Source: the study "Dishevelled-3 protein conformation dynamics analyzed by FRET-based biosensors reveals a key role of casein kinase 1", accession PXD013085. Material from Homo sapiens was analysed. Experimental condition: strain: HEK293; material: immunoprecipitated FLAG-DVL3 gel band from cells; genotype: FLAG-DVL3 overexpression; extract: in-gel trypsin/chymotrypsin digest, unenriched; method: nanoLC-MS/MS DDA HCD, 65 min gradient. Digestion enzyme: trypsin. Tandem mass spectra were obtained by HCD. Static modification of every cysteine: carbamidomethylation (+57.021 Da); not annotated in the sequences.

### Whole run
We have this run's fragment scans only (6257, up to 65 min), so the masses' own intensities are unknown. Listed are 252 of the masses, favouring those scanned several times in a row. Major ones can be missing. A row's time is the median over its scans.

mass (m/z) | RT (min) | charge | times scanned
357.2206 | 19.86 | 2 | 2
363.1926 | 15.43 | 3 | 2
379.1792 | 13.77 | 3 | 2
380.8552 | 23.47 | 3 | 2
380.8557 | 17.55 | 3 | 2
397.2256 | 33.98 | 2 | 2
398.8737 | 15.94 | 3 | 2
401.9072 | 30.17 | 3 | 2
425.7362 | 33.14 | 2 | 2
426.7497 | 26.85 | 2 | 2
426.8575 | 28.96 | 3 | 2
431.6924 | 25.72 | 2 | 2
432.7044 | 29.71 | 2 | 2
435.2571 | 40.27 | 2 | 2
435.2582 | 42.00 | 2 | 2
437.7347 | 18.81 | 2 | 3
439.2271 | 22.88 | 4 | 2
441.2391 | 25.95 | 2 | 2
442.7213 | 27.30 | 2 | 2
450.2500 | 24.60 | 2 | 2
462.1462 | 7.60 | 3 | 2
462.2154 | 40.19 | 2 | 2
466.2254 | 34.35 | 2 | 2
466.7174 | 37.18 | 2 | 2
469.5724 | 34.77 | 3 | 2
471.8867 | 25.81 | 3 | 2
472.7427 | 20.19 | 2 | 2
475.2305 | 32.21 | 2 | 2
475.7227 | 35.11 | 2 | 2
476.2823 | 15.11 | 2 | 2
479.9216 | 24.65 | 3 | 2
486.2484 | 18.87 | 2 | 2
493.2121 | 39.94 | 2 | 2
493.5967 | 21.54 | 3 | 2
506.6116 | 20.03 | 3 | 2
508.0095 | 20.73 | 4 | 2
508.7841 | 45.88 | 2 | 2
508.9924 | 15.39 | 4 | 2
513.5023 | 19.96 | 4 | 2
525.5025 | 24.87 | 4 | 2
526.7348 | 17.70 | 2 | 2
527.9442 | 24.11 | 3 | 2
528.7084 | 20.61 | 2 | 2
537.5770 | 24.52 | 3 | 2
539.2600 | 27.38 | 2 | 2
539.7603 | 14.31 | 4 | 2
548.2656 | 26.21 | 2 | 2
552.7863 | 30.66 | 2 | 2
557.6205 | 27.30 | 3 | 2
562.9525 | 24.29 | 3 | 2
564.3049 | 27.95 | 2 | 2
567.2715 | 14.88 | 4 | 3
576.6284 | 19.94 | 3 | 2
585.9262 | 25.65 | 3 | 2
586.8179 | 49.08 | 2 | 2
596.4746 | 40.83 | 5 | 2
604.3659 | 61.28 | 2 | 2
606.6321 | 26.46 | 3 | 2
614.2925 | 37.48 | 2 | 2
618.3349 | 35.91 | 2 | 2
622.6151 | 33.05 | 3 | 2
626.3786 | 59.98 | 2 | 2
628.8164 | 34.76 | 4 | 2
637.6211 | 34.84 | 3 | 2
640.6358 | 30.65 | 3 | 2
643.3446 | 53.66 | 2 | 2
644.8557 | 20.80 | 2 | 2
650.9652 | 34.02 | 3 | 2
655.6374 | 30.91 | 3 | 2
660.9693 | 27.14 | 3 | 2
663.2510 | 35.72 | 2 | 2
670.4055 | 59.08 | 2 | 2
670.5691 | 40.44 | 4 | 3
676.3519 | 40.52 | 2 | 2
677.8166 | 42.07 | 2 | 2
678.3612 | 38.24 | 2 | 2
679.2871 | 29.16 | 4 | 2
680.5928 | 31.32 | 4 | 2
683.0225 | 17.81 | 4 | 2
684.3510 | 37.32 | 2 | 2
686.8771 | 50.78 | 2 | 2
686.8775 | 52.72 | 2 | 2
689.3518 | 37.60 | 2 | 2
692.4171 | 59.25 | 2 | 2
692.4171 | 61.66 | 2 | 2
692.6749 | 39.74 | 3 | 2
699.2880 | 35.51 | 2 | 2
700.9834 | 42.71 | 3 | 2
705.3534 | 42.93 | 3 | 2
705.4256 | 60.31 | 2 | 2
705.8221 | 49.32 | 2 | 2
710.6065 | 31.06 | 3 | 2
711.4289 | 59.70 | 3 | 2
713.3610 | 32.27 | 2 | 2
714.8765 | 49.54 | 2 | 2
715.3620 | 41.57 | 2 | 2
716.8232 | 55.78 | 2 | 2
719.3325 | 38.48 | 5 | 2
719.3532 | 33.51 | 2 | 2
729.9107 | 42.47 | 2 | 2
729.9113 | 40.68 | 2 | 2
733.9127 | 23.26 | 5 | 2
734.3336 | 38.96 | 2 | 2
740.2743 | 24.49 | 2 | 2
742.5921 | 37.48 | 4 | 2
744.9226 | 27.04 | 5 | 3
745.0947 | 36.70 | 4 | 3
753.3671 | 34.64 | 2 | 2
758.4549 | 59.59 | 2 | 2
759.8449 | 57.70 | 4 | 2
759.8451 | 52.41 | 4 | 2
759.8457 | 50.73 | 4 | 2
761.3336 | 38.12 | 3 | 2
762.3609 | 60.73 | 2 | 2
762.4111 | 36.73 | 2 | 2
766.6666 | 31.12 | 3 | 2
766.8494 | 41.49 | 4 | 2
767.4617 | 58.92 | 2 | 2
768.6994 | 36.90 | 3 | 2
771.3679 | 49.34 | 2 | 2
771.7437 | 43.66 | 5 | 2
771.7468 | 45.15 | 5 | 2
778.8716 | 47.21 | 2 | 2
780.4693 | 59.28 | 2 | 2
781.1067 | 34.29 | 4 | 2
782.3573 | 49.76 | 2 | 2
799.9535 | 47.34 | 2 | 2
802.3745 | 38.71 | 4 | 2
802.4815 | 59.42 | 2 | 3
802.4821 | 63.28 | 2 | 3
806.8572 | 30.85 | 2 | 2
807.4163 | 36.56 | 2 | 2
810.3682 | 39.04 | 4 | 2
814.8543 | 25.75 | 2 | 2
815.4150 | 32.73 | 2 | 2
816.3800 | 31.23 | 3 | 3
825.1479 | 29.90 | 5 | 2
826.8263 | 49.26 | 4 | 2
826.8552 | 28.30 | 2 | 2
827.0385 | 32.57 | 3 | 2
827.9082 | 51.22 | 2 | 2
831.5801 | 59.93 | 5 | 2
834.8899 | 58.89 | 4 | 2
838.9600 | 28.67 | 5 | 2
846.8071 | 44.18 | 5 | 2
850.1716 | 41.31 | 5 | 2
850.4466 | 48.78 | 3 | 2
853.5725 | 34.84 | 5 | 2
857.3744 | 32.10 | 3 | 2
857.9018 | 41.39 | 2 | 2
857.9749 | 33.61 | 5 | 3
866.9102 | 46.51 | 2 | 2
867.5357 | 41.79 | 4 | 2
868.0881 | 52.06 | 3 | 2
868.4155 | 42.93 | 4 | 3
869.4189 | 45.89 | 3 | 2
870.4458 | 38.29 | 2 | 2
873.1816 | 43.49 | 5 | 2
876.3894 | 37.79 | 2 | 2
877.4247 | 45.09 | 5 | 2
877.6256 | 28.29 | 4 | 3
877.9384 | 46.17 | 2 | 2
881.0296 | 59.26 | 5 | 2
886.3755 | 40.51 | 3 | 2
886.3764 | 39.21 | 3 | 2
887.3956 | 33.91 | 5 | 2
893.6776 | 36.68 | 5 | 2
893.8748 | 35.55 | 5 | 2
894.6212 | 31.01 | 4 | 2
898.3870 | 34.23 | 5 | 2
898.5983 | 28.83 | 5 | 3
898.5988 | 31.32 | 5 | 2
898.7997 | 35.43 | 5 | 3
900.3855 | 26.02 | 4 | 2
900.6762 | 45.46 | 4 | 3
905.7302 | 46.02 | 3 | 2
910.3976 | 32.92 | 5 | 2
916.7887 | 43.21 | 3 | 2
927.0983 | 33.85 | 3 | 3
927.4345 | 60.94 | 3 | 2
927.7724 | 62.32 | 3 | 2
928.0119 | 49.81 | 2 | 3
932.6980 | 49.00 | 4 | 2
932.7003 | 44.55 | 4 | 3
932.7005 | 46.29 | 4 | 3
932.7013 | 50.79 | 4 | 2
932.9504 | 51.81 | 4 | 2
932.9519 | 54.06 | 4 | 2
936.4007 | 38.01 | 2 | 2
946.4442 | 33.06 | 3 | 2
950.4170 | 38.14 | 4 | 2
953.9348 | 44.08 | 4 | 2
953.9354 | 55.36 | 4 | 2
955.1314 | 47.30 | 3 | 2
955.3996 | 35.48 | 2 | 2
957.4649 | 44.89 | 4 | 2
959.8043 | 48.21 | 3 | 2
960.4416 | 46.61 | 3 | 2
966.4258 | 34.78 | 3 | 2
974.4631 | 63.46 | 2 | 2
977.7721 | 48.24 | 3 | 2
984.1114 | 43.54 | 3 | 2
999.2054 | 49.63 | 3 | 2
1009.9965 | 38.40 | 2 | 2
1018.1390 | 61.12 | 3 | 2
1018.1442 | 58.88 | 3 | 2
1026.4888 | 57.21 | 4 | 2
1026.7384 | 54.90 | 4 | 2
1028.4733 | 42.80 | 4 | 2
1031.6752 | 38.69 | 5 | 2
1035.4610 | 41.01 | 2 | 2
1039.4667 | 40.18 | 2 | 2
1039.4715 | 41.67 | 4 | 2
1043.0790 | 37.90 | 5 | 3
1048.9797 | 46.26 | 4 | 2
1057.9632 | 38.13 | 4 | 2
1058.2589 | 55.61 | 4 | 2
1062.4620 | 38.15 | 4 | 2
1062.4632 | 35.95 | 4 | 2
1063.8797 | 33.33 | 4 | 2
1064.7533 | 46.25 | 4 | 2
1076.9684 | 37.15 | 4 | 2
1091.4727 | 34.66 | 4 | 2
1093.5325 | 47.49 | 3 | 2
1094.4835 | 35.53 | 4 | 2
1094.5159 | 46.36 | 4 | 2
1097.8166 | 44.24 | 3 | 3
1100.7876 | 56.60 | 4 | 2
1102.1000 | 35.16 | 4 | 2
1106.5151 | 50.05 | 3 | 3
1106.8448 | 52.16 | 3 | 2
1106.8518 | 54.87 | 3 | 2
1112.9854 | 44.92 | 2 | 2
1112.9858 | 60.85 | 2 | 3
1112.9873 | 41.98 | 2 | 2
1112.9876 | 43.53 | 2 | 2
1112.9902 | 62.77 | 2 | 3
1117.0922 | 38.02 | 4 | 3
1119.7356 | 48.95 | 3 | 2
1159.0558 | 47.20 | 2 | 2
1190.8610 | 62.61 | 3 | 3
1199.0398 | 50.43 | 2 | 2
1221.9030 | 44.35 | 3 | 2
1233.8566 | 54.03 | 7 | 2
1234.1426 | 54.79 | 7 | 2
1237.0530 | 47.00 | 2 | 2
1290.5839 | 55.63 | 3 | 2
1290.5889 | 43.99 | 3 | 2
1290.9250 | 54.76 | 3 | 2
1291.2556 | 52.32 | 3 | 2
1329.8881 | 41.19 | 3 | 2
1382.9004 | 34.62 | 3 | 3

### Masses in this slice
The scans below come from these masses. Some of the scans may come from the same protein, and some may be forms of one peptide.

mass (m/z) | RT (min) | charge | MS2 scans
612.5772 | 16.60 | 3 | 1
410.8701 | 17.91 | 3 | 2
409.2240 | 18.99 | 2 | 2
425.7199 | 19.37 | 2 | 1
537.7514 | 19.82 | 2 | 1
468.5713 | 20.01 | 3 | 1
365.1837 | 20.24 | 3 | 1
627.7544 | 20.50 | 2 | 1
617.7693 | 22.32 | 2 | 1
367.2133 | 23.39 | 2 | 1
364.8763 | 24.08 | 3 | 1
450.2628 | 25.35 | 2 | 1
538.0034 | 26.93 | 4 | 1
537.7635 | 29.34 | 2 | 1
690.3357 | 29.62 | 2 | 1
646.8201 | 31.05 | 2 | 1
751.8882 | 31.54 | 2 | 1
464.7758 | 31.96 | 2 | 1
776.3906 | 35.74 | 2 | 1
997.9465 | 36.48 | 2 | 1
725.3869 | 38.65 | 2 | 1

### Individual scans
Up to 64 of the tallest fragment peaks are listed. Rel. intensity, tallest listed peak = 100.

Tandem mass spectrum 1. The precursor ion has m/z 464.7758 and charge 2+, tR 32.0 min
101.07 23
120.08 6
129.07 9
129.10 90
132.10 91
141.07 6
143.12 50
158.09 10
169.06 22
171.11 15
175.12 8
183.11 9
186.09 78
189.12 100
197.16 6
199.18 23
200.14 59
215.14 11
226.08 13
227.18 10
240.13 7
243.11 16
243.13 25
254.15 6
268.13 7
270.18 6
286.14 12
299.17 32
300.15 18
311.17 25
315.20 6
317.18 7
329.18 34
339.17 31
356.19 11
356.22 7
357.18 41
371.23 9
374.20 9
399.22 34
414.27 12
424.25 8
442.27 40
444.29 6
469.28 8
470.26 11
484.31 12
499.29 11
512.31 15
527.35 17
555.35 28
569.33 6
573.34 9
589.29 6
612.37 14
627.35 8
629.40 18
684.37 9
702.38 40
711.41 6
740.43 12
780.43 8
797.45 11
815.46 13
What each peak is: 132.10 [y1 +L] | 189.12 [y2 +G] | 317.18 [y3 +Q] | 374.20 [y4 +G] | 200.14 [b2 +AK] | 329.18 [b3 +E] | 442.27 [b4 +L] | 555.35 [b5 +L] | 612.37 [b6 +G] | 740.43 [b7 +Q] | 797.45 [b8 +G] | 171.11 [y2-H2O] | 299.17 [y3-H2O] | 300.15 [y3-NH3] | 357.18 [y4-NH3] | 470.26 [y5-NH3] | 711.41 [y7-H2O] | 183.11 [b2-NH3] | 311.17 [b3-H2O] | 424.25 [b4-H2O] | 780.43 [b8-NH3] | 414.27 [a4] | 527.35 [a5] | 158.09 [GQ-CO internal] | 186.09 [GQ internal] | 199.18 [LL-CO internal] | 215.14 [EL-CO internal] | 227.18 [LL internal] | 243.11 [GQG internal] | 243.13 [EL internal] | 356.22 [ELL internal] | 371.23 [KEL internal] | 484.31 [KELL internal] | 101.07 [imm. Q]
Best hit: AKELLGQGL - high
Source protein: Eukaryotic translation initiation factor 3 subunit C (EIF3C, Q99613) (or a close relative)

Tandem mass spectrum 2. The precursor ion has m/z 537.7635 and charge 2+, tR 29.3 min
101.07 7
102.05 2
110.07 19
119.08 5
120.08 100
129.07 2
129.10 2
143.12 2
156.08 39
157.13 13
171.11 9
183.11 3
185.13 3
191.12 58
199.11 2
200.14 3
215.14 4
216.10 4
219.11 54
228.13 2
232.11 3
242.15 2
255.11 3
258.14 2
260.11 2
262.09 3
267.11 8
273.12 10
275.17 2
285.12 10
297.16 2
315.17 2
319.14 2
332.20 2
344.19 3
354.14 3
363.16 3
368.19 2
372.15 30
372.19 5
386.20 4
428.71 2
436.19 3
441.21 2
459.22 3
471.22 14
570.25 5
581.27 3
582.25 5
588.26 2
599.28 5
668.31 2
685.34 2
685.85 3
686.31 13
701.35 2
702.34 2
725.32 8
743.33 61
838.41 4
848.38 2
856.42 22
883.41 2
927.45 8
What each peak is: 156.08 [y1 +H] | 285.12 [y2 +E] | 372.15 [y3 +S] | 471.22 [y4 +V] | 599.28 [y5 +Q] | 686.31 [y6 +S] | 743.33 [y7 +G] | 856.42 [y8 +I] | 428.71 [y8(2+)] | 927.45 [y9 +A] | 219.11 [b2 +FA] | 332.20 [b3 +I] | 267.11 [y2-H2O] | 354.14 [y3-H2O] | 581.27 [y5-H2O] | 582.25 [y5-NH3] | 668.31 [y6-H2O] | 725.32 [y7-H2O] | 363.16 [y7-H2O(2+)] | 838.41 [y8-H2O] | 191.12 [a2] | 143.12 [IG-CO internal] | 157.13 [AI-CO internal] | 171.11 [IG internal] | 185.13 [AI internal] | 200.14 [QV-CO internal] | 216.10 [SQ internal] | 228.13 [QV internal] | 242.15 [AIG internal] | 255.11 [GSQ-H2O internal] | 258.14 [IGS internal] | 273.12 [GSQ internal] | 297.16 [SQV-H2O internal] | 315.17 [SQV internal] | 372.19 [GSQV internal] | 386.20 [IGSQ internal] | 101.07 [imm. Q] | 102.05 [imm. E] | 110.07 [imm. H] | 120.08 [imm. F]
Best hit: FAIGSQVSEH - high
Source protein: DNA replication licensing factor MCM5 (MCM5, P33992)

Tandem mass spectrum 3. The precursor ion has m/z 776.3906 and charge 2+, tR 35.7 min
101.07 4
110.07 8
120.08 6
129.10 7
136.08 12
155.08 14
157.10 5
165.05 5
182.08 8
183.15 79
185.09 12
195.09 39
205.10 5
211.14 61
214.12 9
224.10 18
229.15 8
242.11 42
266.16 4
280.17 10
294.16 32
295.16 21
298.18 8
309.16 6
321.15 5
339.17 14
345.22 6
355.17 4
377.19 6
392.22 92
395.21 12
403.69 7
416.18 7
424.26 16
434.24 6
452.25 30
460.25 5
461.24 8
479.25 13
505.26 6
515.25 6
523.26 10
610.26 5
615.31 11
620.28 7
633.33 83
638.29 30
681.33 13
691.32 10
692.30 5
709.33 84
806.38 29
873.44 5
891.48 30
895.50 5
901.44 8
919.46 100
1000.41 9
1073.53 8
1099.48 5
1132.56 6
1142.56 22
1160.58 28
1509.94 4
What each peak is: 182.08 [y1 +Y] | 295.16 [y2 +L] | 392.22 [y3 +P] | 479.25 [y4 +S] | 633.33 [y6 +PG] | 195.09 [b2 +GH] | 294.16 [b3 +V] | 395.21 [b4 +T] | 523.26 [b5 +Q] | 638.29 [b6 +D] | 709.33 [b7 +A] | 355.17 [b7(2+)] | 806.38 [b8 +P] | 403.69 [b8(2+)] | 919.46 [b9 +I] | 1073.53 [b11 +PG] | 1160.58 [b12 +S] | 461.24 [y4-H2O] | 615.31 [y6-H2O] | 377.19 [b4-H2O] | 505.26 [b5-H2O] | 620.28 [b6-H2O] | 691.32 [b7-H2O] | 692.30 [b7-NH3] | 901.44 [b9-H2O] | 1142.56 [b12-H2O] | 266.16 [a3] | 681.33 [a7] | 155.08 [PG internal] | 157.10 [SP-CO internal] | 183.15 [PI-CO internal] | 185.09 [SP internal] | 211.14 [PI internal] | 224.10 [PGS-H2O internal] | 242.11 [PGS internal] | 280.17 [SPL-H2O internal] | 298.18 [SPL internal] | 339.17 [PGSP internal] | 416.18 [TQDA internal] | 452.25 [PIPGS internal] | 101.07 [imm. Q] | 110.07 [imm. H] | 136.08 [imm. Y]
Best hit: GHVTQDAPIPGSPLY - high
Source protein: 116 kDa U5 small nuclear ribonucleoprotein component (EFTUD2, Q15029)

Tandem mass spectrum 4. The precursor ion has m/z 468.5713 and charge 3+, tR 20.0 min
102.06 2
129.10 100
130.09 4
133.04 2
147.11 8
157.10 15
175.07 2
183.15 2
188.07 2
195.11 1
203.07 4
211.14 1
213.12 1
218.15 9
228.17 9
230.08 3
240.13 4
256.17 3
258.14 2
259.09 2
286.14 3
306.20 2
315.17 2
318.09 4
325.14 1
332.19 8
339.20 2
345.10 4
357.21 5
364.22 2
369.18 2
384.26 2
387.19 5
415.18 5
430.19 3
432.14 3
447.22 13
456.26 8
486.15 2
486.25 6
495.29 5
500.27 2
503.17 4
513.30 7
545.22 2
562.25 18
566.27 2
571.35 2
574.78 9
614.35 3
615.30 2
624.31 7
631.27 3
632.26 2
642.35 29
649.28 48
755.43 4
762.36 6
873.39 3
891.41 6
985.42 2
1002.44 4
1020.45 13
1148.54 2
What each peak is: 147.11 [y1 +K] | 218.15 [y2 +A] | 332.19 [y3 +N] | 447.22 [y4 +D] | 562.25 [y5 +D] | 649.28 [y6 +S] | 325.14 [y6(2+)] | 762.36 [y7 +I] | 891.41 [y8 +E] | 1020.45 [y9 +E] | 1148.54 [y10 +K] | 574.78 [y10(2+)] | 624.31 [y11(2+) +V] | 157.10 [b2 +GV] | 256.17 [b3 +V] | 384.26 [b4 +K] | 513.30 [b5 +E] | 642.35 [b6 +E] | 755.43 [b7 +I] | 130.09 [y1-NH3] | 315.17 [y3-NH3] | 430.19 [y4-NH3] | 545.22 [y5-NH3] | 631.27 [y6-H2O] | 632.26 [y6-NH3] | 873.39 [y8-H2O] | 1002.44 [y9-H2O] | 566.27 [y10-NH3(2+)] | 615.30 [y11-H2O(2+)] | 495.29 [b5-H2O] | 129.10 [a2] | 228.17 [a3] | 614.35 [a6] | 175.07 [SD-CO internal] | 203.07 [SD internal] | 230.08 [DN internal] | 240.13 [KE-H2O internal] | 258.14 [KE internal] | 259.09 [EE internal] | 318.09 [SDD internal] | 339.20 [VKE-H2O internal] | 345.10 [DDN internal] | 357.21 [VKE internal] | 369.18 [KEE-H2O internal] | 387.19 [KEE internal] | 486.25 [VKEE internal] | 500.27 [KEEI internal] | 102.06 [imm. E]
Best hit: GVVKEEISDDNAK - high
Source protein: Segment polarity protein dishevelled homolog DVL-3 (DVL3, Q92997)

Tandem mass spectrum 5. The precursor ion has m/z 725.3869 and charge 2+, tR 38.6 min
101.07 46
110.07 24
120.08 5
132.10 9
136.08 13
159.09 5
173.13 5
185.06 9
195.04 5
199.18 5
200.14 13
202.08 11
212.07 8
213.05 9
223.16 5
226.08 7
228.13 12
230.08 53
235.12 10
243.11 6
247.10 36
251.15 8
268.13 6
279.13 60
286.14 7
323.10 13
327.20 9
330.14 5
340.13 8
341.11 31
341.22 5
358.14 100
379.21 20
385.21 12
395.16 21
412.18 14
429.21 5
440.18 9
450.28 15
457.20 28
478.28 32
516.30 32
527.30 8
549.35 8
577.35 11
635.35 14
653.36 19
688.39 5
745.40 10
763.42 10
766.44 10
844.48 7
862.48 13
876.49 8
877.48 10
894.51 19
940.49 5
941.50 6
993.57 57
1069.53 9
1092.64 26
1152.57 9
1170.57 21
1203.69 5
What each peak is: 132.10 [y1 +L] | 516.30 [y5] | 653.36 [y6 +H] | 766.44 [y7 +L] | 894.51 [y8 +Q] | 993.57 [y9 +V] | 1092.64 [y10 +V] | 230.08 [b2 +DN] | 358.14 [b3 +Q] | 457.20 [b4 +V] | 635.35 [y6-H2O] | 876.49 [y8-H2O] | 877.48 [y8-NH3] | 212.07 [b2-H2O] | 213.05 [b2-NH3] | 340.13 [b3-H2O] | 341.11 [b3-NH3] | 440.18 [b4-NH3] | 202.08 [a2] | 330.14 [a3] | 429.21 [a4] | 200.14 [QV-CO internal] | 223.16 [LH-CO internal] | 228.13 [QV internal] | 235.12 [HP internal] | 243.11 [NQ internal] | 251.15 [LH internal] | 268.13 [PST-H2O internal] | 286.14 [PST internal] | 327.20 [QVV internal] | 341.22 [VQL internal] | 379.21 [QLH internal] | 385.21 [PSTV internal] | 478.28 [VQLH internal] | 101.07 [imm. Q] | 110.07 [imm. H]
Best hit: DNQVVQLHPSTVL - high
Source protein: ATP-dependent RNA helicase DHX15 (DHX15, O43143)

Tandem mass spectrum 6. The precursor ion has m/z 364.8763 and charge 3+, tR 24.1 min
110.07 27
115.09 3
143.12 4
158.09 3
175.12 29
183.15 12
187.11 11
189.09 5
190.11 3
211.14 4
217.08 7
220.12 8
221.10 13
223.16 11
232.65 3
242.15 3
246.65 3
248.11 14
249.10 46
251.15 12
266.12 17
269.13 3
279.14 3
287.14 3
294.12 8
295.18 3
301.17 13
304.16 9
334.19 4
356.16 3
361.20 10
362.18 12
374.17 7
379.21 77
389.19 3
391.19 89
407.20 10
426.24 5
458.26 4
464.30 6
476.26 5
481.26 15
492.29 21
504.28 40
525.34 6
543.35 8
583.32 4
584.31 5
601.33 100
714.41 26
What each peak is: 175.12 [y1 +R] | 304.16 [y2 +E] | 391.19 [y3 +S] | 504.28 [y4 +L] | 601.33 [y5 +P] | 301.17 [y5(2+)] | 714.41 [y6 +L] | 426.24 [y7(2+) +H] | 242.15 [b2 +IQ] | 379.21 [b3 +H] | 190.11 [b3(2+)] | 492.29 [b4 +L] | 246.65 [b4(2+)] | 295.18 [b5(2+) +P] | 158.09 [y1-NH3] | 287.14 [y2-NH3] | 374.17 [y3-NH3] | 583.32 [y5-H2O] | 584.31 [y5-NH3] | 481.26 [y8-H2O(2+)] | 361.20 [b3-H2O] | 362.18 [b3-NH3] | 464.30 [a4] | 183.15 [LP-CO internal] | 189.09 [SE-CO internal] | 211.14 [LP internal] | 217.08 [SE internal] | 223.16 [HL-CO internal] | 251.15 [HL internal] | 266.12 [QH internal] | 476.26 [QHLP internal] | 110.07 [imm. H]
Best hit: IQHLPLSER - high
Source protein: Heterogeneous nuclear ribonucleoprotein U-like protein 1 (HNRNPUL1, Q9BUJ2)

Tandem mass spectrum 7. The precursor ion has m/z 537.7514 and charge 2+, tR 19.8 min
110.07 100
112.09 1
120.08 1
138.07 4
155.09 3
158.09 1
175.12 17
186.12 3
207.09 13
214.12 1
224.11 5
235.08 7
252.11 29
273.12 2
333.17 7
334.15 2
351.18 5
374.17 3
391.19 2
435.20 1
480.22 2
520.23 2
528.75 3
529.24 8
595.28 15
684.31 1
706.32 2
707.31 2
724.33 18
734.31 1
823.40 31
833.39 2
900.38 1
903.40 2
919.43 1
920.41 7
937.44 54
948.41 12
What each peak is: 175.12 [y1 +R] | 391.19 [y3 +TD] | 595.28 [y5 +GF] | 724.33 [y6 +E] | 823.40 [y7 +V] | 937.44 [y8 +N] | 252.11 [b2 +HN] | 351.18 [b3 +V] | 480.22 [b4 +E] | 684.31 [b6 +GF] | 900.38 [b8 +TD] | 158.09 [y1-NH3] | 273.12 [y2-NH3] | 374.17 [y3-NH3] | 706.32 [y6-H2O] | 707.31 [y6-NH3] | 919.43 [y8-H2O] | 920.41 [y8-NH3] | 235.08 [b2-NH3] | 333.17 [b3-H2O] | 224.11 [a2] | 528.75 [precursor-H2O(2+)] | 529.24 [precursor-NH3(2+)] | 186.12 [NV-CO internal] | 214.12 [NV internal] | 110.07 [imm. H] | 112.09 [imm. R-NH3] | 120.08 [imm. F]
Best hit: HNVEGFTDR - high
Source protein: Segment polarity protein dishevelled homolog DVL-3 (DVL3, Q92997)

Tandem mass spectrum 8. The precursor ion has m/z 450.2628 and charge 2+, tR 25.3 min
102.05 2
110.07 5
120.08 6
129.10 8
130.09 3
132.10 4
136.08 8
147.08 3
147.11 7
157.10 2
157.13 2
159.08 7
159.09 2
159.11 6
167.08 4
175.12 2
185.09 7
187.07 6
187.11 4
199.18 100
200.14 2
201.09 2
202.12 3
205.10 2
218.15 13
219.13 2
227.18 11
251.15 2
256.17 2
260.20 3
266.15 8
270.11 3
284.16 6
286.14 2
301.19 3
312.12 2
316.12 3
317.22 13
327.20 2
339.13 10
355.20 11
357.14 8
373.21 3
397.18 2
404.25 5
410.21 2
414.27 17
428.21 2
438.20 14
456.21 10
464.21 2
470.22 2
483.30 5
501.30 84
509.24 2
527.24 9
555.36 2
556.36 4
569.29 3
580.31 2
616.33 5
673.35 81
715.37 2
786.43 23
What each peak is: 147.11 [y1 +K] | 218.15 [y2 +A] | 317.22 [y3 +V] | 404.25 [y4 +S] | 501.30 [y5 +P] | 616.33 [y6 +D] | 673.35 [y7 +G] | 786.43 [y8 +I] | 227.18 [b2 +LI] | 129.10 [y1-H2O] | 130.09 [y1-NH3] | 200.14 [y2-H2O] | 483.30 [y5-H2O] | 199.18 [a2] | 157.10 [PS-CO internal] | 159.11 [SV-CO internal] | 167.08 [PS-H2O internal] | 185.09 [PS internal] | 187.11 [SV internal] | 266.15 [PSV-H2O internal] | 270.11 [GDP internal] | 284.16 [PSV internal] | 286.14 [IGD internal] | 355.20 [PSVA internal] | 357.14 [GDPS internal]
Best hit: LIGDPSVAK - high
Source protein: DNA replication licensing factor MCM3 (MCM3, P25205)

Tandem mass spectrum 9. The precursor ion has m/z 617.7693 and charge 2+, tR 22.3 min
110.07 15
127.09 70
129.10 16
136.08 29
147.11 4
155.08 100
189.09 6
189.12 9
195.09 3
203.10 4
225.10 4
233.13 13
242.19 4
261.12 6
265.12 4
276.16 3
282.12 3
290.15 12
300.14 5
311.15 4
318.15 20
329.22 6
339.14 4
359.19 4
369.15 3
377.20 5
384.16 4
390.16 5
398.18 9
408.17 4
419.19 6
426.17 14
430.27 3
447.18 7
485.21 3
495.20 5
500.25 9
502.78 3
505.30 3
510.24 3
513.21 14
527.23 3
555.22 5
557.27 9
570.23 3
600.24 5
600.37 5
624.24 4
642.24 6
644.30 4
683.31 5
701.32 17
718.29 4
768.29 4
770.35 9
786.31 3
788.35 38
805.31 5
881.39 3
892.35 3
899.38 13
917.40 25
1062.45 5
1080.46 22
What each peak is: 189.12 [y2 +GL] | 276.16 [y3 +S] | 500.25 [y5 +HS] | 557.27 [y6 +G] | 644.30 [y7 +S] | 701.32 [y8 +G] | 788.35 [y9 +S] | 917.40 [y10 +E] | 1080.46 [y11 +Y] | 155.08 [b2 +GP] | 318.15 [b3 +Y] | 447.18 [b4 +E] | 683.31 [y8-H2O] | 770.35 [y9-H2O] | 899.38 [y10-H2O] | 1062.45 [y11-H2O] | 300.14 [b3-H2O] | 127.09 [a2] | 290.15 [a3] | 419.19 [a4] | 195.09 [GH internal] | 225.10 [HS internal] | 233.13 [PY-CO internal] | 261.12 [PY internal] | 282.12 [SGH internal] | 339.14 [GSGH internal] | 369.15 [SGHS internal] | 390.16 [PYE internal] | 110.07 [imm. H] | 136.08 [imm. Y]
Best hit: GPYESGSGHSSGL - high
Source protein: Hornerin (HRNR, Q86YZ3), a common contaminant

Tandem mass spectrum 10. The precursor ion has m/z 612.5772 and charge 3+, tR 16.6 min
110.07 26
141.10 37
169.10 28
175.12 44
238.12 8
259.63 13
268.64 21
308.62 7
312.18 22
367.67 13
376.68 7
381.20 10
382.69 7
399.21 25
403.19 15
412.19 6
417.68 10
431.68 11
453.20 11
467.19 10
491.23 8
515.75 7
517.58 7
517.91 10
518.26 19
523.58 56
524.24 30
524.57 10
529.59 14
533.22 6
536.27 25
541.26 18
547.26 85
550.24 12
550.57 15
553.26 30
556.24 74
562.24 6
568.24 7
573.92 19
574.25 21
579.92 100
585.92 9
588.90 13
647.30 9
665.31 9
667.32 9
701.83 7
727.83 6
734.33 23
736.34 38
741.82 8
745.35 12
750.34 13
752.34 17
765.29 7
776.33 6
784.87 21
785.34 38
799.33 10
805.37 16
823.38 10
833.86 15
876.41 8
What each peak is: 175.12 [y1 +R] | 312.18 [y2 +H] | 399.21 [y3 +S] | 536.27 [y4 +H] | 268.64 [y4(2+)] | 665.31 [y5 +E] | 588.90 [y15(3+)] | 169.10 [b2 +AP] | 765.29 [b7] | 431.68 [b8(2+) +P] | 467.19 [b9(2+) +A] | 381.20 [y3-H2O] | 518.26 [y4-H2O] | 259.63 [y4-H2O(2+)] | 647.30 [y5-H2O] | 734.33 [y6-H3PO4] | 367.67 [y6-H3PO4(2+)] | 805.37 [y7-H3PO4] | 403.19 [y7-H3PO4(2+)] | 876.41 [y8-H3PO4] | 515.75 [y10-H3PO4(2+)] | 701.83 [y13-H3PO4(2+)] | 741.82 [y13-H2O(2+)] | 785.34 [y14-H3PO4(2+)] | 833.86 [y15-H3PO4(2+)] | 238.12 [b3-H3PO4] | 667.32 [b7-H3PO4] | 382.69 [b8-H3PO4(2+)] | 141.10 [a2] | 579.92 [precursor-H3PO4(3+)] | 110.07 [imm. H]
Best hit: APS(+79.97)ERSGPAAS(+79.97)EHSHR - low or APSERS(+79.97)GPAAS(+79.97)EHSHR - very low
The doubt is over which residue is modified.
Source protein: Segment polarity protein dishevelled homolog DVL-3 (DVL3, Q92997)

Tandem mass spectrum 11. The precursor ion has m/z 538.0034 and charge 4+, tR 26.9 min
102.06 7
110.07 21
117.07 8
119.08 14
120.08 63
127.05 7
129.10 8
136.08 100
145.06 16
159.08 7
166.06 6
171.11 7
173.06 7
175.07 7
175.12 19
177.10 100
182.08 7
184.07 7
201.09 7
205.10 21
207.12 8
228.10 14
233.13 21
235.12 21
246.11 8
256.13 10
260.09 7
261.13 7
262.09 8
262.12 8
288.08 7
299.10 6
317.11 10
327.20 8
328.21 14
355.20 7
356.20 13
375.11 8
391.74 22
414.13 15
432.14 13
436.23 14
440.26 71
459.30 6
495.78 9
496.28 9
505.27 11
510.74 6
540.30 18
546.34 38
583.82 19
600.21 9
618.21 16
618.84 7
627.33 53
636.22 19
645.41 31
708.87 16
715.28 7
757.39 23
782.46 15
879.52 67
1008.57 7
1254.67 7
What each peak is: 175.12 [y1 +R] | 459.30 [y4 +GVK] | 546.34 [y5 +S] | 645.41 [y6 +V] | 782.46 [y7 +H] | 391.74 [y7(2+)] | 879.52 [y8 +P] | 440.26 [y8(2+)] | 1008.57 [y9 +E] | 540.30 [y10(2+) +A] | 583.82 [y11(2+) +S] | 627.33 [y12(2+) +S] | 708.87 [y13(2+) +Y] | 757.39 [y14(2+) +P] | 505.27 [y14(3+)] | 205.10 [b2 +GF] | 262.12 [b3 +G] | 636.22 [b7] | 495.78 [y9-H2O(2+)] | 618.21 [b7-H2O] | 715.28 [b8-H2O] | 177.10 [a2] | 117.07 [GS-CO internal] | 127.05 [GS-H2O internal] | 145.06 [GS internal] | 159.08 [SA internal] | 173.06 [GD internal] | 175.07 [SS internal] | 201.09 [AE internal] | 207.12 [PH-CO internal] | 228.10 [SSA-H2O internal] | 233.13 [PY-CO internal] | 235.12 [PH internal] | 246.11 [SSA internal] | 260.09 [SGD internal] | 261.13 [PY internal] | 288.08 [GDD internal] | 317.11 [GSGD internal] | 375.11 [SGDD internal] | 102.06 [imm. E] | 110.07 [imm. H] | 120.08 [imm. F] | 136.08 [imm. Y] | 496.28 [y9-H2O(2+) isotope]
Best hit: GFGSGDDPYSSAEPHVSGVKR - high
Source protein: Transcription intermediary factor 1-beta (TRIM28, Q13263)

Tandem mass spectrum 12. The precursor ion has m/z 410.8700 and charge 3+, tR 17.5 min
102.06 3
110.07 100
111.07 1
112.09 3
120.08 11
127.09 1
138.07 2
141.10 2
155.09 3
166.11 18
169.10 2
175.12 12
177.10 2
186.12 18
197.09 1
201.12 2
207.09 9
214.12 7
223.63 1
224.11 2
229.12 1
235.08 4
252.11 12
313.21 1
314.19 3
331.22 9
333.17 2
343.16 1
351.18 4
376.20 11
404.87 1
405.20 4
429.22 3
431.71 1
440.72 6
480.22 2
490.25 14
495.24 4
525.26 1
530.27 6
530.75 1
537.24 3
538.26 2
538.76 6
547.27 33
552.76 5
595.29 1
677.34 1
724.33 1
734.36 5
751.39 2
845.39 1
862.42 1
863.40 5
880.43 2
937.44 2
Relative to scan 7, the neutral mass is about 156.10 Da heavier. Shared peaks include scan 7's b2, b3, b4 and y1. Moved by the same mass: scan 7's y5 to 751.39 (y6 here), y6 to 880.43 (y7 here).
What each peak is: 175.12 [y1 +R] | 331.22 [y2 +R] | 166.11 [y2(2+)] | 223.63 [y3(2+) +D] | 751.39 [y6 +GFT] | 376.20 [y6(2+)] | 880.43 [y7 +E] | 440.72 [y7(2+)] | 490.25 [y8(2+) +V] | 547.27 [y9(2+) +N] | 252.11 [b2 +HN] | 351.18 [b3 +V] | 480.22 [b4 +E] | 537.24 [b5 +G] | 313.21 [y2-H2O] | 314.19 [y2-NH3] | 429.22 [y3-NH3] | 530.27 [y4-NH3] | 677.34 [y5-NH3] | 734.36 [y6-NH3] | 862.42 [y7-H2O] | 863.40 [y7-NH3] | 431.71 [y7-H2O(2+)] | 538.76 [y9-NH3(2+)] | 235.08 [b2-NH3] | 333.17 [b3-H2O] | 224.11 [a2] | 404.87 [precursor-H2O(3+)] | 405.20 [precursor-NH3(3+)] | 186.12 [NV-CO internal] | 201.12 [VE-CO internal] | 214.12 [NV internal] | 229.12 [VE internal] | 343.16 [NVE internal] | 102.06 [imm. E] | 110.07 [imm. H] | 112.09 [imm. R-NH3] | 120.08 [imm. F]
Best hit: HNVEGFTDRR - high
Source protein: Segment polarity protein dishevelled homolog DVL-3 (DVL3, Q92997)

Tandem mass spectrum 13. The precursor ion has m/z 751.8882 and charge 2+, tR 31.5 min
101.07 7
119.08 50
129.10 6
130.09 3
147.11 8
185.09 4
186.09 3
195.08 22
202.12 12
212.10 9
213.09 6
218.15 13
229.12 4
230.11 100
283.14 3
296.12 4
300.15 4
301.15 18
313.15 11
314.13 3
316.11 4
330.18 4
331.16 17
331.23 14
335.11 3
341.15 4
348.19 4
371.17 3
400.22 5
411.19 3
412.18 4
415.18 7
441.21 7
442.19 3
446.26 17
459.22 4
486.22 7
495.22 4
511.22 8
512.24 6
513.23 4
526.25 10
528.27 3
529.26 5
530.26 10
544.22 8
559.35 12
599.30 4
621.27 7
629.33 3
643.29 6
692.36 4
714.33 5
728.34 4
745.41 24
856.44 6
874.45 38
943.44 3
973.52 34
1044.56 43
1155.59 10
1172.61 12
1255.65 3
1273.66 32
What each peak is: 147.11 [y1 +K] | 218.15 [y2 +A] | 331.23 [y3 +L] | 446.26 [y4 +D] | 559.35 [y5 +I] | 745.41 [y7 +GE] | 874.45 [y8 +E] | 973.52 [y9 +V] | 1044.56 [y10 +A] | 1172.61 [y11 +Q] | 1273.66 [y12 +T] | 230.11 [b2 +TQ] | 331.16 [b3 +T] | 459.22 [b4 +Q] | 530.26 [b5 +A] | 629.33 [b6 +V] | 129.10 [y1-H2O] | 130.09 [y1-NH3] | 856.44 [y8-H2O] | 1155.59 [y11-NH3] | 1255.65 [y12-H2O] | 692.36 [y13-H2O(2+)] | 212.10 [b2-H2O] | 213.09 [b2-NH3] | 313.15 [b3-H2O] | 314.13 [b3-NH3] | 441.21 [b4-H2O] | 442.19 [b4-NH3] | 512.24 [b5-H2O] | 513.23 [b5-NH3] | 202.12 [a2] | 229.12 [VE internal] | 283.14 [TQA-H2O internal] | 300.15 [AVE internal] | 301.15 [TQA internal] | 316.11 [EGE internal] | 400.22 [TQAV internal] | 415.18 [VEGE internal] | 101.07 [imm. Q]
Best hit: TQTQAVEGEIDLAK - high
Source protein: DNA replication licensing factor MCM5 (MCM5, P33992)

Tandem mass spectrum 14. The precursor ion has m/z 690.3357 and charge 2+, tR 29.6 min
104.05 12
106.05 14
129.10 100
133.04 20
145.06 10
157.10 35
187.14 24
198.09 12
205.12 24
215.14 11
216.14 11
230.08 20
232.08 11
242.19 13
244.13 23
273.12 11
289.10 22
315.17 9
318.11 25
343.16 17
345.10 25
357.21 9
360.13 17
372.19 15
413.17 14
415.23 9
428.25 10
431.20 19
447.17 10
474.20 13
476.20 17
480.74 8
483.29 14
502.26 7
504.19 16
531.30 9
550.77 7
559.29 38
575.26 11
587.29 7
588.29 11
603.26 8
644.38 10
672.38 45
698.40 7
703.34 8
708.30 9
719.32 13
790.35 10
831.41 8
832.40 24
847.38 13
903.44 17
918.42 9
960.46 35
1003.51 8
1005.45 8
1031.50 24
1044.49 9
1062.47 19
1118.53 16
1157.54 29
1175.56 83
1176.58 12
What each peak is: 106.05 [y1 +S] | 205.12 [y2 +V] | 708.30 [y8] | 242.19 [b2 +IK] | 357.21 [b3 +D] | 428.25 [b4 +A] | 559.29 [b5 +M] | 672.38 [b6 +I] | 832.40 [b7 +C] | 903.44 [b8 +A] | 960.46 [b9 +G] | 480.74 [b9(2+)] | 1031.50 [b10 +A] | 1118.53 [b11 +S] | 1175.56 [b12 +G] | 588.29 [b12(2+)] | 244.13 [y3-H2O] | 1005.45 [y11-H2O] | 550.77 [b11-H2O(2+)] | 1157.54 [b12-H2O] | 531.30 [a5] | 644.38 [a6] | 1003.51 [a10] | 129.10 [GV-CO internal] | 145.06 [SG internal] | 157.10 [GV internal] | 232.08 [CA internal] | 273.12 [GASG internal] | 289.10 [CAG internal] | 315.17 [KDA internal] | 318.11 [DAM internal] | 360.13 [CAGA internal] | 431.20 [DAMI internal] | 476.20 [AMIC internal] | 104.05 [imm. M] | 133.04 [imm. C(cam)]
Best hit: IKDAMICAGASGVS - high
Source protein: Chymotrypsinogen A (P00766, Bos taurus), a common contaminant

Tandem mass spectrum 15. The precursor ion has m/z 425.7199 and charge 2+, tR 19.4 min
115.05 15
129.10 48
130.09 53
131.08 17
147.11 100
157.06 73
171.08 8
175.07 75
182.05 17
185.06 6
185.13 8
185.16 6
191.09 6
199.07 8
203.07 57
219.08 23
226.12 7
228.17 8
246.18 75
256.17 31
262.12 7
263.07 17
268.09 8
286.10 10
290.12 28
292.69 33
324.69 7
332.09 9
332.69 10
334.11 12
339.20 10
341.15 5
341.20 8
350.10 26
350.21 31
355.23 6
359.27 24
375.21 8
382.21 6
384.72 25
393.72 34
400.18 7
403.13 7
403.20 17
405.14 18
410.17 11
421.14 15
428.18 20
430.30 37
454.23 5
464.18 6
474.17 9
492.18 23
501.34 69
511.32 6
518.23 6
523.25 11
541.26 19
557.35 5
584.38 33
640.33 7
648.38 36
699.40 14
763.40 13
What each peak is: 147.11 [y1 +K] | 246.18 [y2 +V] | 359.27 [y3 +I] | 430.30 [y4 +A] | 501.34 [y5 +A] | 648.38 [y6 +M(+15.99)] | 324.69 [y6(2+)] | 763.40 [y7 +D] | 382.21 [y7(2+)] | 203.07 [b2 +SD] | 350.10 [b3 +M(+15.99)] | 421.14 [b4 +A] | 492.18 [b5 +A] | 129.10 [y1-H2O] | 130.09 [y1-NH3] | 228.17 [y2-H2O] | 584.38 [y6-CH4SO] | 292.69 [y6-CH4SO(2+)] | 699.40 [y7-CH4SO] | 350.21 [y7-CH4SO(2+)] | 185.06 [b2-H2O] | 286.10 [b3-CH4SO] | 332.09 [b3-H2O] | 403.13 [b4-H2O] | 428.18 [b5-CH4SO] | 474.17 [b5-H2O] | 541.26 [b6-CH4SO] | 640.33 [b7-CH4SO] | 175.07 [a2] | 464.18 [a5] | 393.72 [precursor-CH4SO(2+)] | 185.13 [AI internal] | 191.09 [M(+15.99)A-CO internal] | 219.08 [M(+15.99)A internal] | 256.17 [AAI internal] | 263.07 [DM(+15.99) internal] | 290.12 [M(+15.99)AA internal] | 334.11 [DM(+15.99)A internal] | 355.23 [AAIV internal] | 403.20 [M(+15.99)AAI internal] | 405.14 [DM(+15.99)AA internal]
Best hit: SDM(+15.99)AAIVK - high
Source protein: Segment polarity protein dishevelled homolog DVL-3 (DVL3, Q92997)

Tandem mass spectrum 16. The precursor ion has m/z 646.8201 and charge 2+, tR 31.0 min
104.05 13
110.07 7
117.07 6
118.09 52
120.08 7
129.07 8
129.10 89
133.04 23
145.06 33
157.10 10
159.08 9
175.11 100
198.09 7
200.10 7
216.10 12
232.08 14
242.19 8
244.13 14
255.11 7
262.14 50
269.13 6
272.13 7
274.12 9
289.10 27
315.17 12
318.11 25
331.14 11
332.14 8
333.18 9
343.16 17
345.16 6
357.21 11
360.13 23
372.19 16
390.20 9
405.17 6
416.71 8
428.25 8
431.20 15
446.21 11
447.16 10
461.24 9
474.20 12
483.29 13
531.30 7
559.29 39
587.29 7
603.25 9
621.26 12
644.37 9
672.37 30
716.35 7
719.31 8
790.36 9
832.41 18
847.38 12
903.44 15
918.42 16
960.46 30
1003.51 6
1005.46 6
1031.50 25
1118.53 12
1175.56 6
Relative to scan 14, the neutral mass is about 87.03 Da lighter. The peaks in common include that scan's b5, b6, b7, b8, b9, b10, b11 and b12. Moved by the same mass: scan 14's y2 to 118.09 (y1 here), y8 to 621.26 (y7 here).
What each peak is: 118.09 [y1 +V] | 175.11 [y2 +G] | 262.14 [y3 +S] | 333.18 [y4 +A] | 390.20 [y5 +G] | 461.24 [y6 +A] | 621.26 [y7 +C] | 242.19 [b2 +IK] | 357.21 [b3 +D] | 428.25 [b4 +A] | 559.29 [b5 +M] | 672.37 [b6 +I] | 832.41 [b7 +C] | 416.71 [b7(2+)] | 903.44 [b8 +A] | 960.46 [b9 +G] | 1031.50 [b10 +A] | 1118.53 [b11 +S] | 1175.56 [b12 +G] | 157.10 [y2-H2O] | 244.13 [y3-H2O] | 315.17 [y4-H2O] | 372.19 [y5-H2O] | 603.25 [y7-H2O] | 847.38 [y9-H2O] | 918.42 [y10-H2O] | 531.30 [a5] | 1003.51 [a10] | 117.07 [SG-CO internal] | 129.07 [AG internal] | 145.06 [SG internal] | 159.08 [AS internal] | 198.09 [GAS-H2O internal] | 200.10 [AGA internal] | 216.10 [GAS internal] | 232.08 [CA internal] | 274.12 [IC internal] | 289.10 [CAG internal] | 318.11 [DAM internal] | 345.16 [ICA internal] | 360.13 [CAGA internal] | 431.20 [DAMI internal] | 446.21 [KDAM internal] | 104.05 [imm. M] | 133.04 [imm. C(cam)]
Best hit: IKDAMICAGASGV - high
Source protein: Chymotrypsinogen A (P00766, Bos taurus), a common contaminant

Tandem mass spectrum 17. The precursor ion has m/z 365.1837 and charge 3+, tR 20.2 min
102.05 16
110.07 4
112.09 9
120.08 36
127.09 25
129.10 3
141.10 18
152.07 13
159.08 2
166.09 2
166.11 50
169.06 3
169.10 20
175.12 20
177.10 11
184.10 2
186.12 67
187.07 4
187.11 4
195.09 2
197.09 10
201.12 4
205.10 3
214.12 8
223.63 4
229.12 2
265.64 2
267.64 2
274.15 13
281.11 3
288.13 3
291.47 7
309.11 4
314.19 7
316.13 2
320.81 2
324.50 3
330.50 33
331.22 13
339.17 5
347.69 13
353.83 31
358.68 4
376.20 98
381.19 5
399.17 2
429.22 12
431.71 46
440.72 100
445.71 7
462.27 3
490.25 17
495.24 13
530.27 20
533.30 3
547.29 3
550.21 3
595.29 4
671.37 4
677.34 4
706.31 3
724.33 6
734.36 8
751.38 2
Compared with scan 12, the neutral mass is about 137.06 Da lighter. Shared peaks include scan 12's y1, y2, y2(2+), y3(2+), y6, y6(2+), y7(2+) and y8(2+). Shifted by that mass: scan 12's b3 to 214.12 (b2 here).
What each peak is: 175.12 [y1 +R] | 331.22 [y2 +R] | 166.11 [y2(2+)] | 223.63 [y3(2+) +D] | 547.29 [y4 +T] | 274.15 [y4(2+)] | 347.69 [y5(2+) +F] | 751.38 [y6 +G] | 376.20 [y6(2+)] | 440.72 [y7(2+) +E] | 490.25 [y8(2+) +V] | 214.12 [b2 +NV] | 314.19 [y2-NH3] | 429.22 [y3-NH3] | 530.27 [y4-NH3] | 265.64 [y4-NH3(2+)] | 677.34 [y5-NH3] | 339.17 [y5-NH3(2+)] | 734.36 [y6-NH3] | 431.71 [y7-H2O(2+)] | 197.09 [b2-NH3] | 186.12 [a2] | 159.08 [EG-CO internal] | 169.06 [EG-H2O internal] | 177.10 [GF-CO internal] | 187.07 [EG internal] | 201.12 [VE-CO internal] | 205.10 [GF internal] | 229.12 [VE internal] | 102.05 [imm. E] | 112.09 [imm. R-NH3] | 120.08 [imm. F]
Best hit: NVEGFTDRR - high
Source protein: Segment polarity protein dishevelled homolog DVL-3 (DVL3, Q92997)

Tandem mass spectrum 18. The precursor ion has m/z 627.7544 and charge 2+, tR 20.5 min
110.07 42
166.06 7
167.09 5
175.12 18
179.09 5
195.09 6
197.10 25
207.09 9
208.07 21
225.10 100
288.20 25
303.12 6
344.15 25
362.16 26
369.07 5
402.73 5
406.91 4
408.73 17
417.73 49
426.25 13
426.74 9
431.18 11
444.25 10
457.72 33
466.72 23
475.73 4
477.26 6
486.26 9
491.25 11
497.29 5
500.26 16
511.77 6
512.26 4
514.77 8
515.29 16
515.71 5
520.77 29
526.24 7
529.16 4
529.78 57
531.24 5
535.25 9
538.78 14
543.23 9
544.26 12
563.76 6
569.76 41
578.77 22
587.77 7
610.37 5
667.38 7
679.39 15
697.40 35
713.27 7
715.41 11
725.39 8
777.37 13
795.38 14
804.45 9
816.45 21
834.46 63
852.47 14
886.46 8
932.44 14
What each peak is: 175.12 [y1 +R] | 288.20 [y2 +L] | 515.71 [y8(2+)] | 225.10 [b2 +SH] | 362.16 [b3 +H] | 529.16 [b4 +S(+79.97)] | 713.27 [b6 +LA] | 444.25 [y4-H3PO4] | 515.29 [y5-H3PO4] | 795.38 [y7-H3PO4] | 932.44 [y8-H3PO4] | 466.72 [y8-H3PO4(2+)] | 535.25 [y9-H3PO4(2+)] | 207.09 [b2-H2O] | 344.15 [b3-H2O] | 431.18 [b4-H3PO4] | 544.26 [b5-H3PO4] | 197.10 [a2] | 578.77 [precursor-H3PO4(2+)] | 110.07 [imm. H]
Best hit: SHHS(+79.97)LASS(+79.97)LR - medium or SHHS(+79.97)LAS(+79.97)SLR - very low
The doubt is over which residue is modified.
Source protein: Segment polarity protein dishevelled homolog DVL-3 (DVL3, Q92997)

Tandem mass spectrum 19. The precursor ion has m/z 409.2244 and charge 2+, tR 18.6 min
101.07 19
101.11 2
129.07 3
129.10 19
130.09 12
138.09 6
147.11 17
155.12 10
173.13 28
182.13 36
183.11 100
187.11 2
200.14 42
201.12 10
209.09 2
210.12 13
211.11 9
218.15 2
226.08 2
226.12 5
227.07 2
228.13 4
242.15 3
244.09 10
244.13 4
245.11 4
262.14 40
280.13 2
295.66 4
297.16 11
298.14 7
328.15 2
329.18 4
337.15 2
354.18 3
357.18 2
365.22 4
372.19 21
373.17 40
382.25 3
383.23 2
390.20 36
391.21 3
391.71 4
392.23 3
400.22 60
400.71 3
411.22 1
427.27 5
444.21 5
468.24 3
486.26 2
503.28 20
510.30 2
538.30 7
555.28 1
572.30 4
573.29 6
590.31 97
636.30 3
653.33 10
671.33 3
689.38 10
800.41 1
What each peak is: 147.11 [y1 +K] | 262.14 [y2 +D] | 390.20 [y3 +Q] | 503.28 [y4 +L] | 590.31 [y5 +S] | 295.66 [y5(2+)] | 689.38 [y6 +V] | 228.13 [b2 +QV] | 671.33 [b6] | 129.10 [y1-H2O] | 130.09 [y1-NH3] | 244.13 [y2-H2O] | 245.11 [y2-NH3] | 372.19 [y3-H2O] | 373.17 [y3-NH3] | 486.26 [y4-NH3] | 572.30 [y5-H2O] | 573.29 [y5-NH3] | 210.12 [b2-H2O] | 211.11 [b2-NH3] | 297.16 [b3-H2O] | 298.14 [b3-NH3] | 411.22 [b4-NH3] | 538.30 [b5-H2O] | 653.33 [b6-H2O] | 101.07 [a1] | 200.14 [a2] | 400.22 [precursor-H2O(2+)] | 400.71 [precursor-NH3(2+)] | 173.13 [SL-CO internal] | 183.11 [SL-H2O internal] | 187.11 [VS internal] | 201.12 [SL internal] | 242.15 [LQ internal] | 244.09 [QD internal] | 329.18 [SLQ internal] | 357.18 [LQD internal] | 444.21 [SLQD internal] | 101.11 [imm. K]
Best hit: QVSLQDK - high
Source protein: Chymotrypsinogen A (P00766, Bos taurus) (or a close relative), a common contaminant

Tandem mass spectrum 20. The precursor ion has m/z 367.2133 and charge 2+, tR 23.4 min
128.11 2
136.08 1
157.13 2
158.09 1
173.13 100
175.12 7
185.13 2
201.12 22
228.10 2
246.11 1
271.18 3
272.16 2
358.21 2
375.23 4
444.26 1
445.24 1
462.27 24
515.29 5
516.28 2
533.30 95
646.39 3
What each peak is: 175.12 [y1 +R] | 375.23 [y3 +SL] | 462.27 [y4 +S] | 533.30 [y5 +A] | 646.39 [y6 +L] | 201.12 [b2 +SL] | 272.16 [b3 +A] | 158.09 [y1-NH3] | 271.18 [y2-NH3] | 444.26 [y4-H2O] | 445.24 [y4-NH3] | 515.29 [y5-H2O] | 516.28 [y5-NH3] | 173.13 [a2] | 358.21 [precursor-H2O(2+)] | 157.13 [LA-CO internal] | 185.13 [LA internal] | 228.10 [ASS-H2O internal] | 246.11 [ASS internal]
Best hit: SLASSLR - high
Source protein: Segment polarity protein dishevelled homolog DVL-3 (DVL3, Q92997) (or a close relative)

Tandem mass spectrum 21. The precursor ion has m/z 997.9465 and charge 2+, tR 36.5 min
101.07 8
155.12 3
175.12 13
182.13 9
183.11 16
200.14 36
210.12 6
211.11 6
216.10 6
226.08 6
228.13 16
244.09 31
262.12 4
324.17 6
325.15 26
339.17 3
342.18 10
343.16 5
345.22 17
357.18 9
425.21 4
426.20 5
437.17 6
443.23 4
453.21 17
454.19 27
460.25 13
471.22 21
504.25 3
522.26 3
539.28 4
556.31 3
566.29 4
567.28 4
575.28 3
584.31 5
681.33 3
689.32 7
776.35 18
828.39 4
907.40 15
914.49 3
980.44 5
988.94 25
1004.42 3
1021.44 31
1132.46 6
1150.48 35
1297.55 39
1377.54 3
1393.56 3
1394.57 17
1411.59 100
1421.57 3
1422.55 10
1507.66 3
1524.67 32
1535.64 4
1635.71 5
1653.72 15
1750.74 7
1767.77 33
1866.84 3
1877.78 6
What each peak is: 175.12 [y1 +R] | 345.22 [y3 +AV] | 460.25 [y4 +D] | 575.28 [y5 +D] | 689.32 [y6 +N] | 776.35 [y7 +S] | 907.40 [y8 +M] | 1021.44 [y9 +N] | 1150.48 [y10 +E] | 1297.55 [y11 +F] | 1411.59 [y12 +N] | 1524.67 [y13 +I] | 1653.72 [y14 +E] | 1767.77 [y15 +N] | 1866.84 [y16 +V] | 228.13 [b2 +QV] | 342.18 [b3 +N] | 471.22 [b4 +E] | 584.31 [b5 +I] | 1535.64 [b13] | 443.23 [y4-NH3] | 1004.42 [y9-NH3] | 1132.46 [y10-H2O] | 1394.57 [y12-NH3] | 1507.66 [y13-NH3] | 1635.71 [y14-H2O] | 1750.74 [y15-NH3] | 210.12 [b2-H2O] | 211.11 [b2-NH3] | 324.17 [b3-H2O] | 325.15 [b3-NH3] | 453.21 [b4-H2O] | 566.29 [b5-H2O] | 567.28 [b5-NH3] | 828.39 [b7-NH3] | 101.07 [a1] | 200.14 [a2] | 556.31 [a5] | 988.94 [precursor-H2O(2+)] | 216.10 [NE-CO internal] | 226.08 [NE-H2O internal] | 244.09 [NE internal] | 262.12 [NF internal] | 339.17 [NEI-H2O internal] | 343.16 [VNE internal] | 357.18 [NEI internal] | 504.25 [EINF internal]
Best hit: QVNEINFENMSNDDAVR - high
Source protein: Segment polarity protein dishevelled homolog DVL-3 (DVL3, Q92997)

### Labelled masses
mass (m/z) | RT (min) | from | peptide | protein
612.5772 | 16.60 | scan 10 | APS(+79.97)ERSGPAAS(+79.97)EHSHR (site uncertain) | DVL3
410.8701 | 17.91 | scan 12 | HNVEGFTDRR | DVL3
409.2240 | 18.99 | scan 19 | QVSLQDK | Chymotrypsinogen A (P00766) of Bos taurus (or a close relative), a contaminant
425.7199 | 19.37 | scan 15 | SDM(+15.99)AAIVK | DVL3
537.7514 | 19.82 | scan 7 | HNVEGFTDR | DVL3
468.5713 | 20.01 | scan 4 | GVVKEEISDDNAK | DVL3
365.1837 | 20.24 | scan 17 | NVEGFTDRR | DVL3
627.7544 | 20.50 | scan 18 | SHHS(+79.97)LASS(+79.97)LR (site uncertain) | DVL3
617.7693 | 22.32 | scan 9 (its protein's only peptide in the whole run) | GPYESGSGHSSGL | HRNR, a contaminant (rests on one peptide)
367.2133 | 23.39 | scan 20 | SLASSLR | DVL3 (or a close relative)
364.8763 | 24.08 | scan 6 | IQHLPLSER | HNRNPUL1
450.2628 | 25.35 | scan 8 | LIGDPSVAK | MCM3
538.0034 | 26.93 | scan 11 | GFGSGDDPYSSAEPHVSGVKR | TRIM28
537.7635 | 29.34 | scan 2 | FAIGSQVSEH | MCM5
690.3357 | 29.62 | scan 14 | IKDAMICAGASGVS | Chymotrypsinogen A (P00766) of Bos taurus, a contaminant
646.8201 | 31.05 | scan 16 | IKDAMICAGASGV | Chymotrypsinogen A (P00766) of Bos taurus, a contaminant
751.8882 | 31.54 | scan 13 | TQTQAVEGEIDLAK | MCM5
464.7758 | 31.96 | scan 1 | AKELLGQGL | EIF3C (or a close relative)
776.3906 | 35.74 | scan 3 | GHVTQDAPIPGSPLY | EFTUD2
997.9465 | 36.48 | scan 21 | QVNEINFENMSNDDAVR | DVL3
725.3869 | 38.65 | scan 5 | DNQVVQLHPSTVL | DHX15

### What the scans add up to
- Scans 2 and 13: 2 peptides of DNA replication licensing factor MCM5 (MCM5, P33992). These scans cover residues 545-558 and 683-692 of its 734 residues.
- Scans 4, 7, 10, 12, 15, 17, 18, 20 and 21: 9 peptides of Segment polarity protein dishevelled homolog DVL-3 (DVL3, Q92997). These scans cover residues 54-66, 301-317, 410-417, 453-462 and 620-645 of its 716 residues. 1 of the peptides could also come from a close relative.
- Scans 14, 16 and 19: 3 peptides of Chymotrypsinogen A (P00766, Bos taurus), a common contaminant. These scans cover residues 30-36 and 176-189 of its 245 residues. 1 of the peptides could also come from a close relative.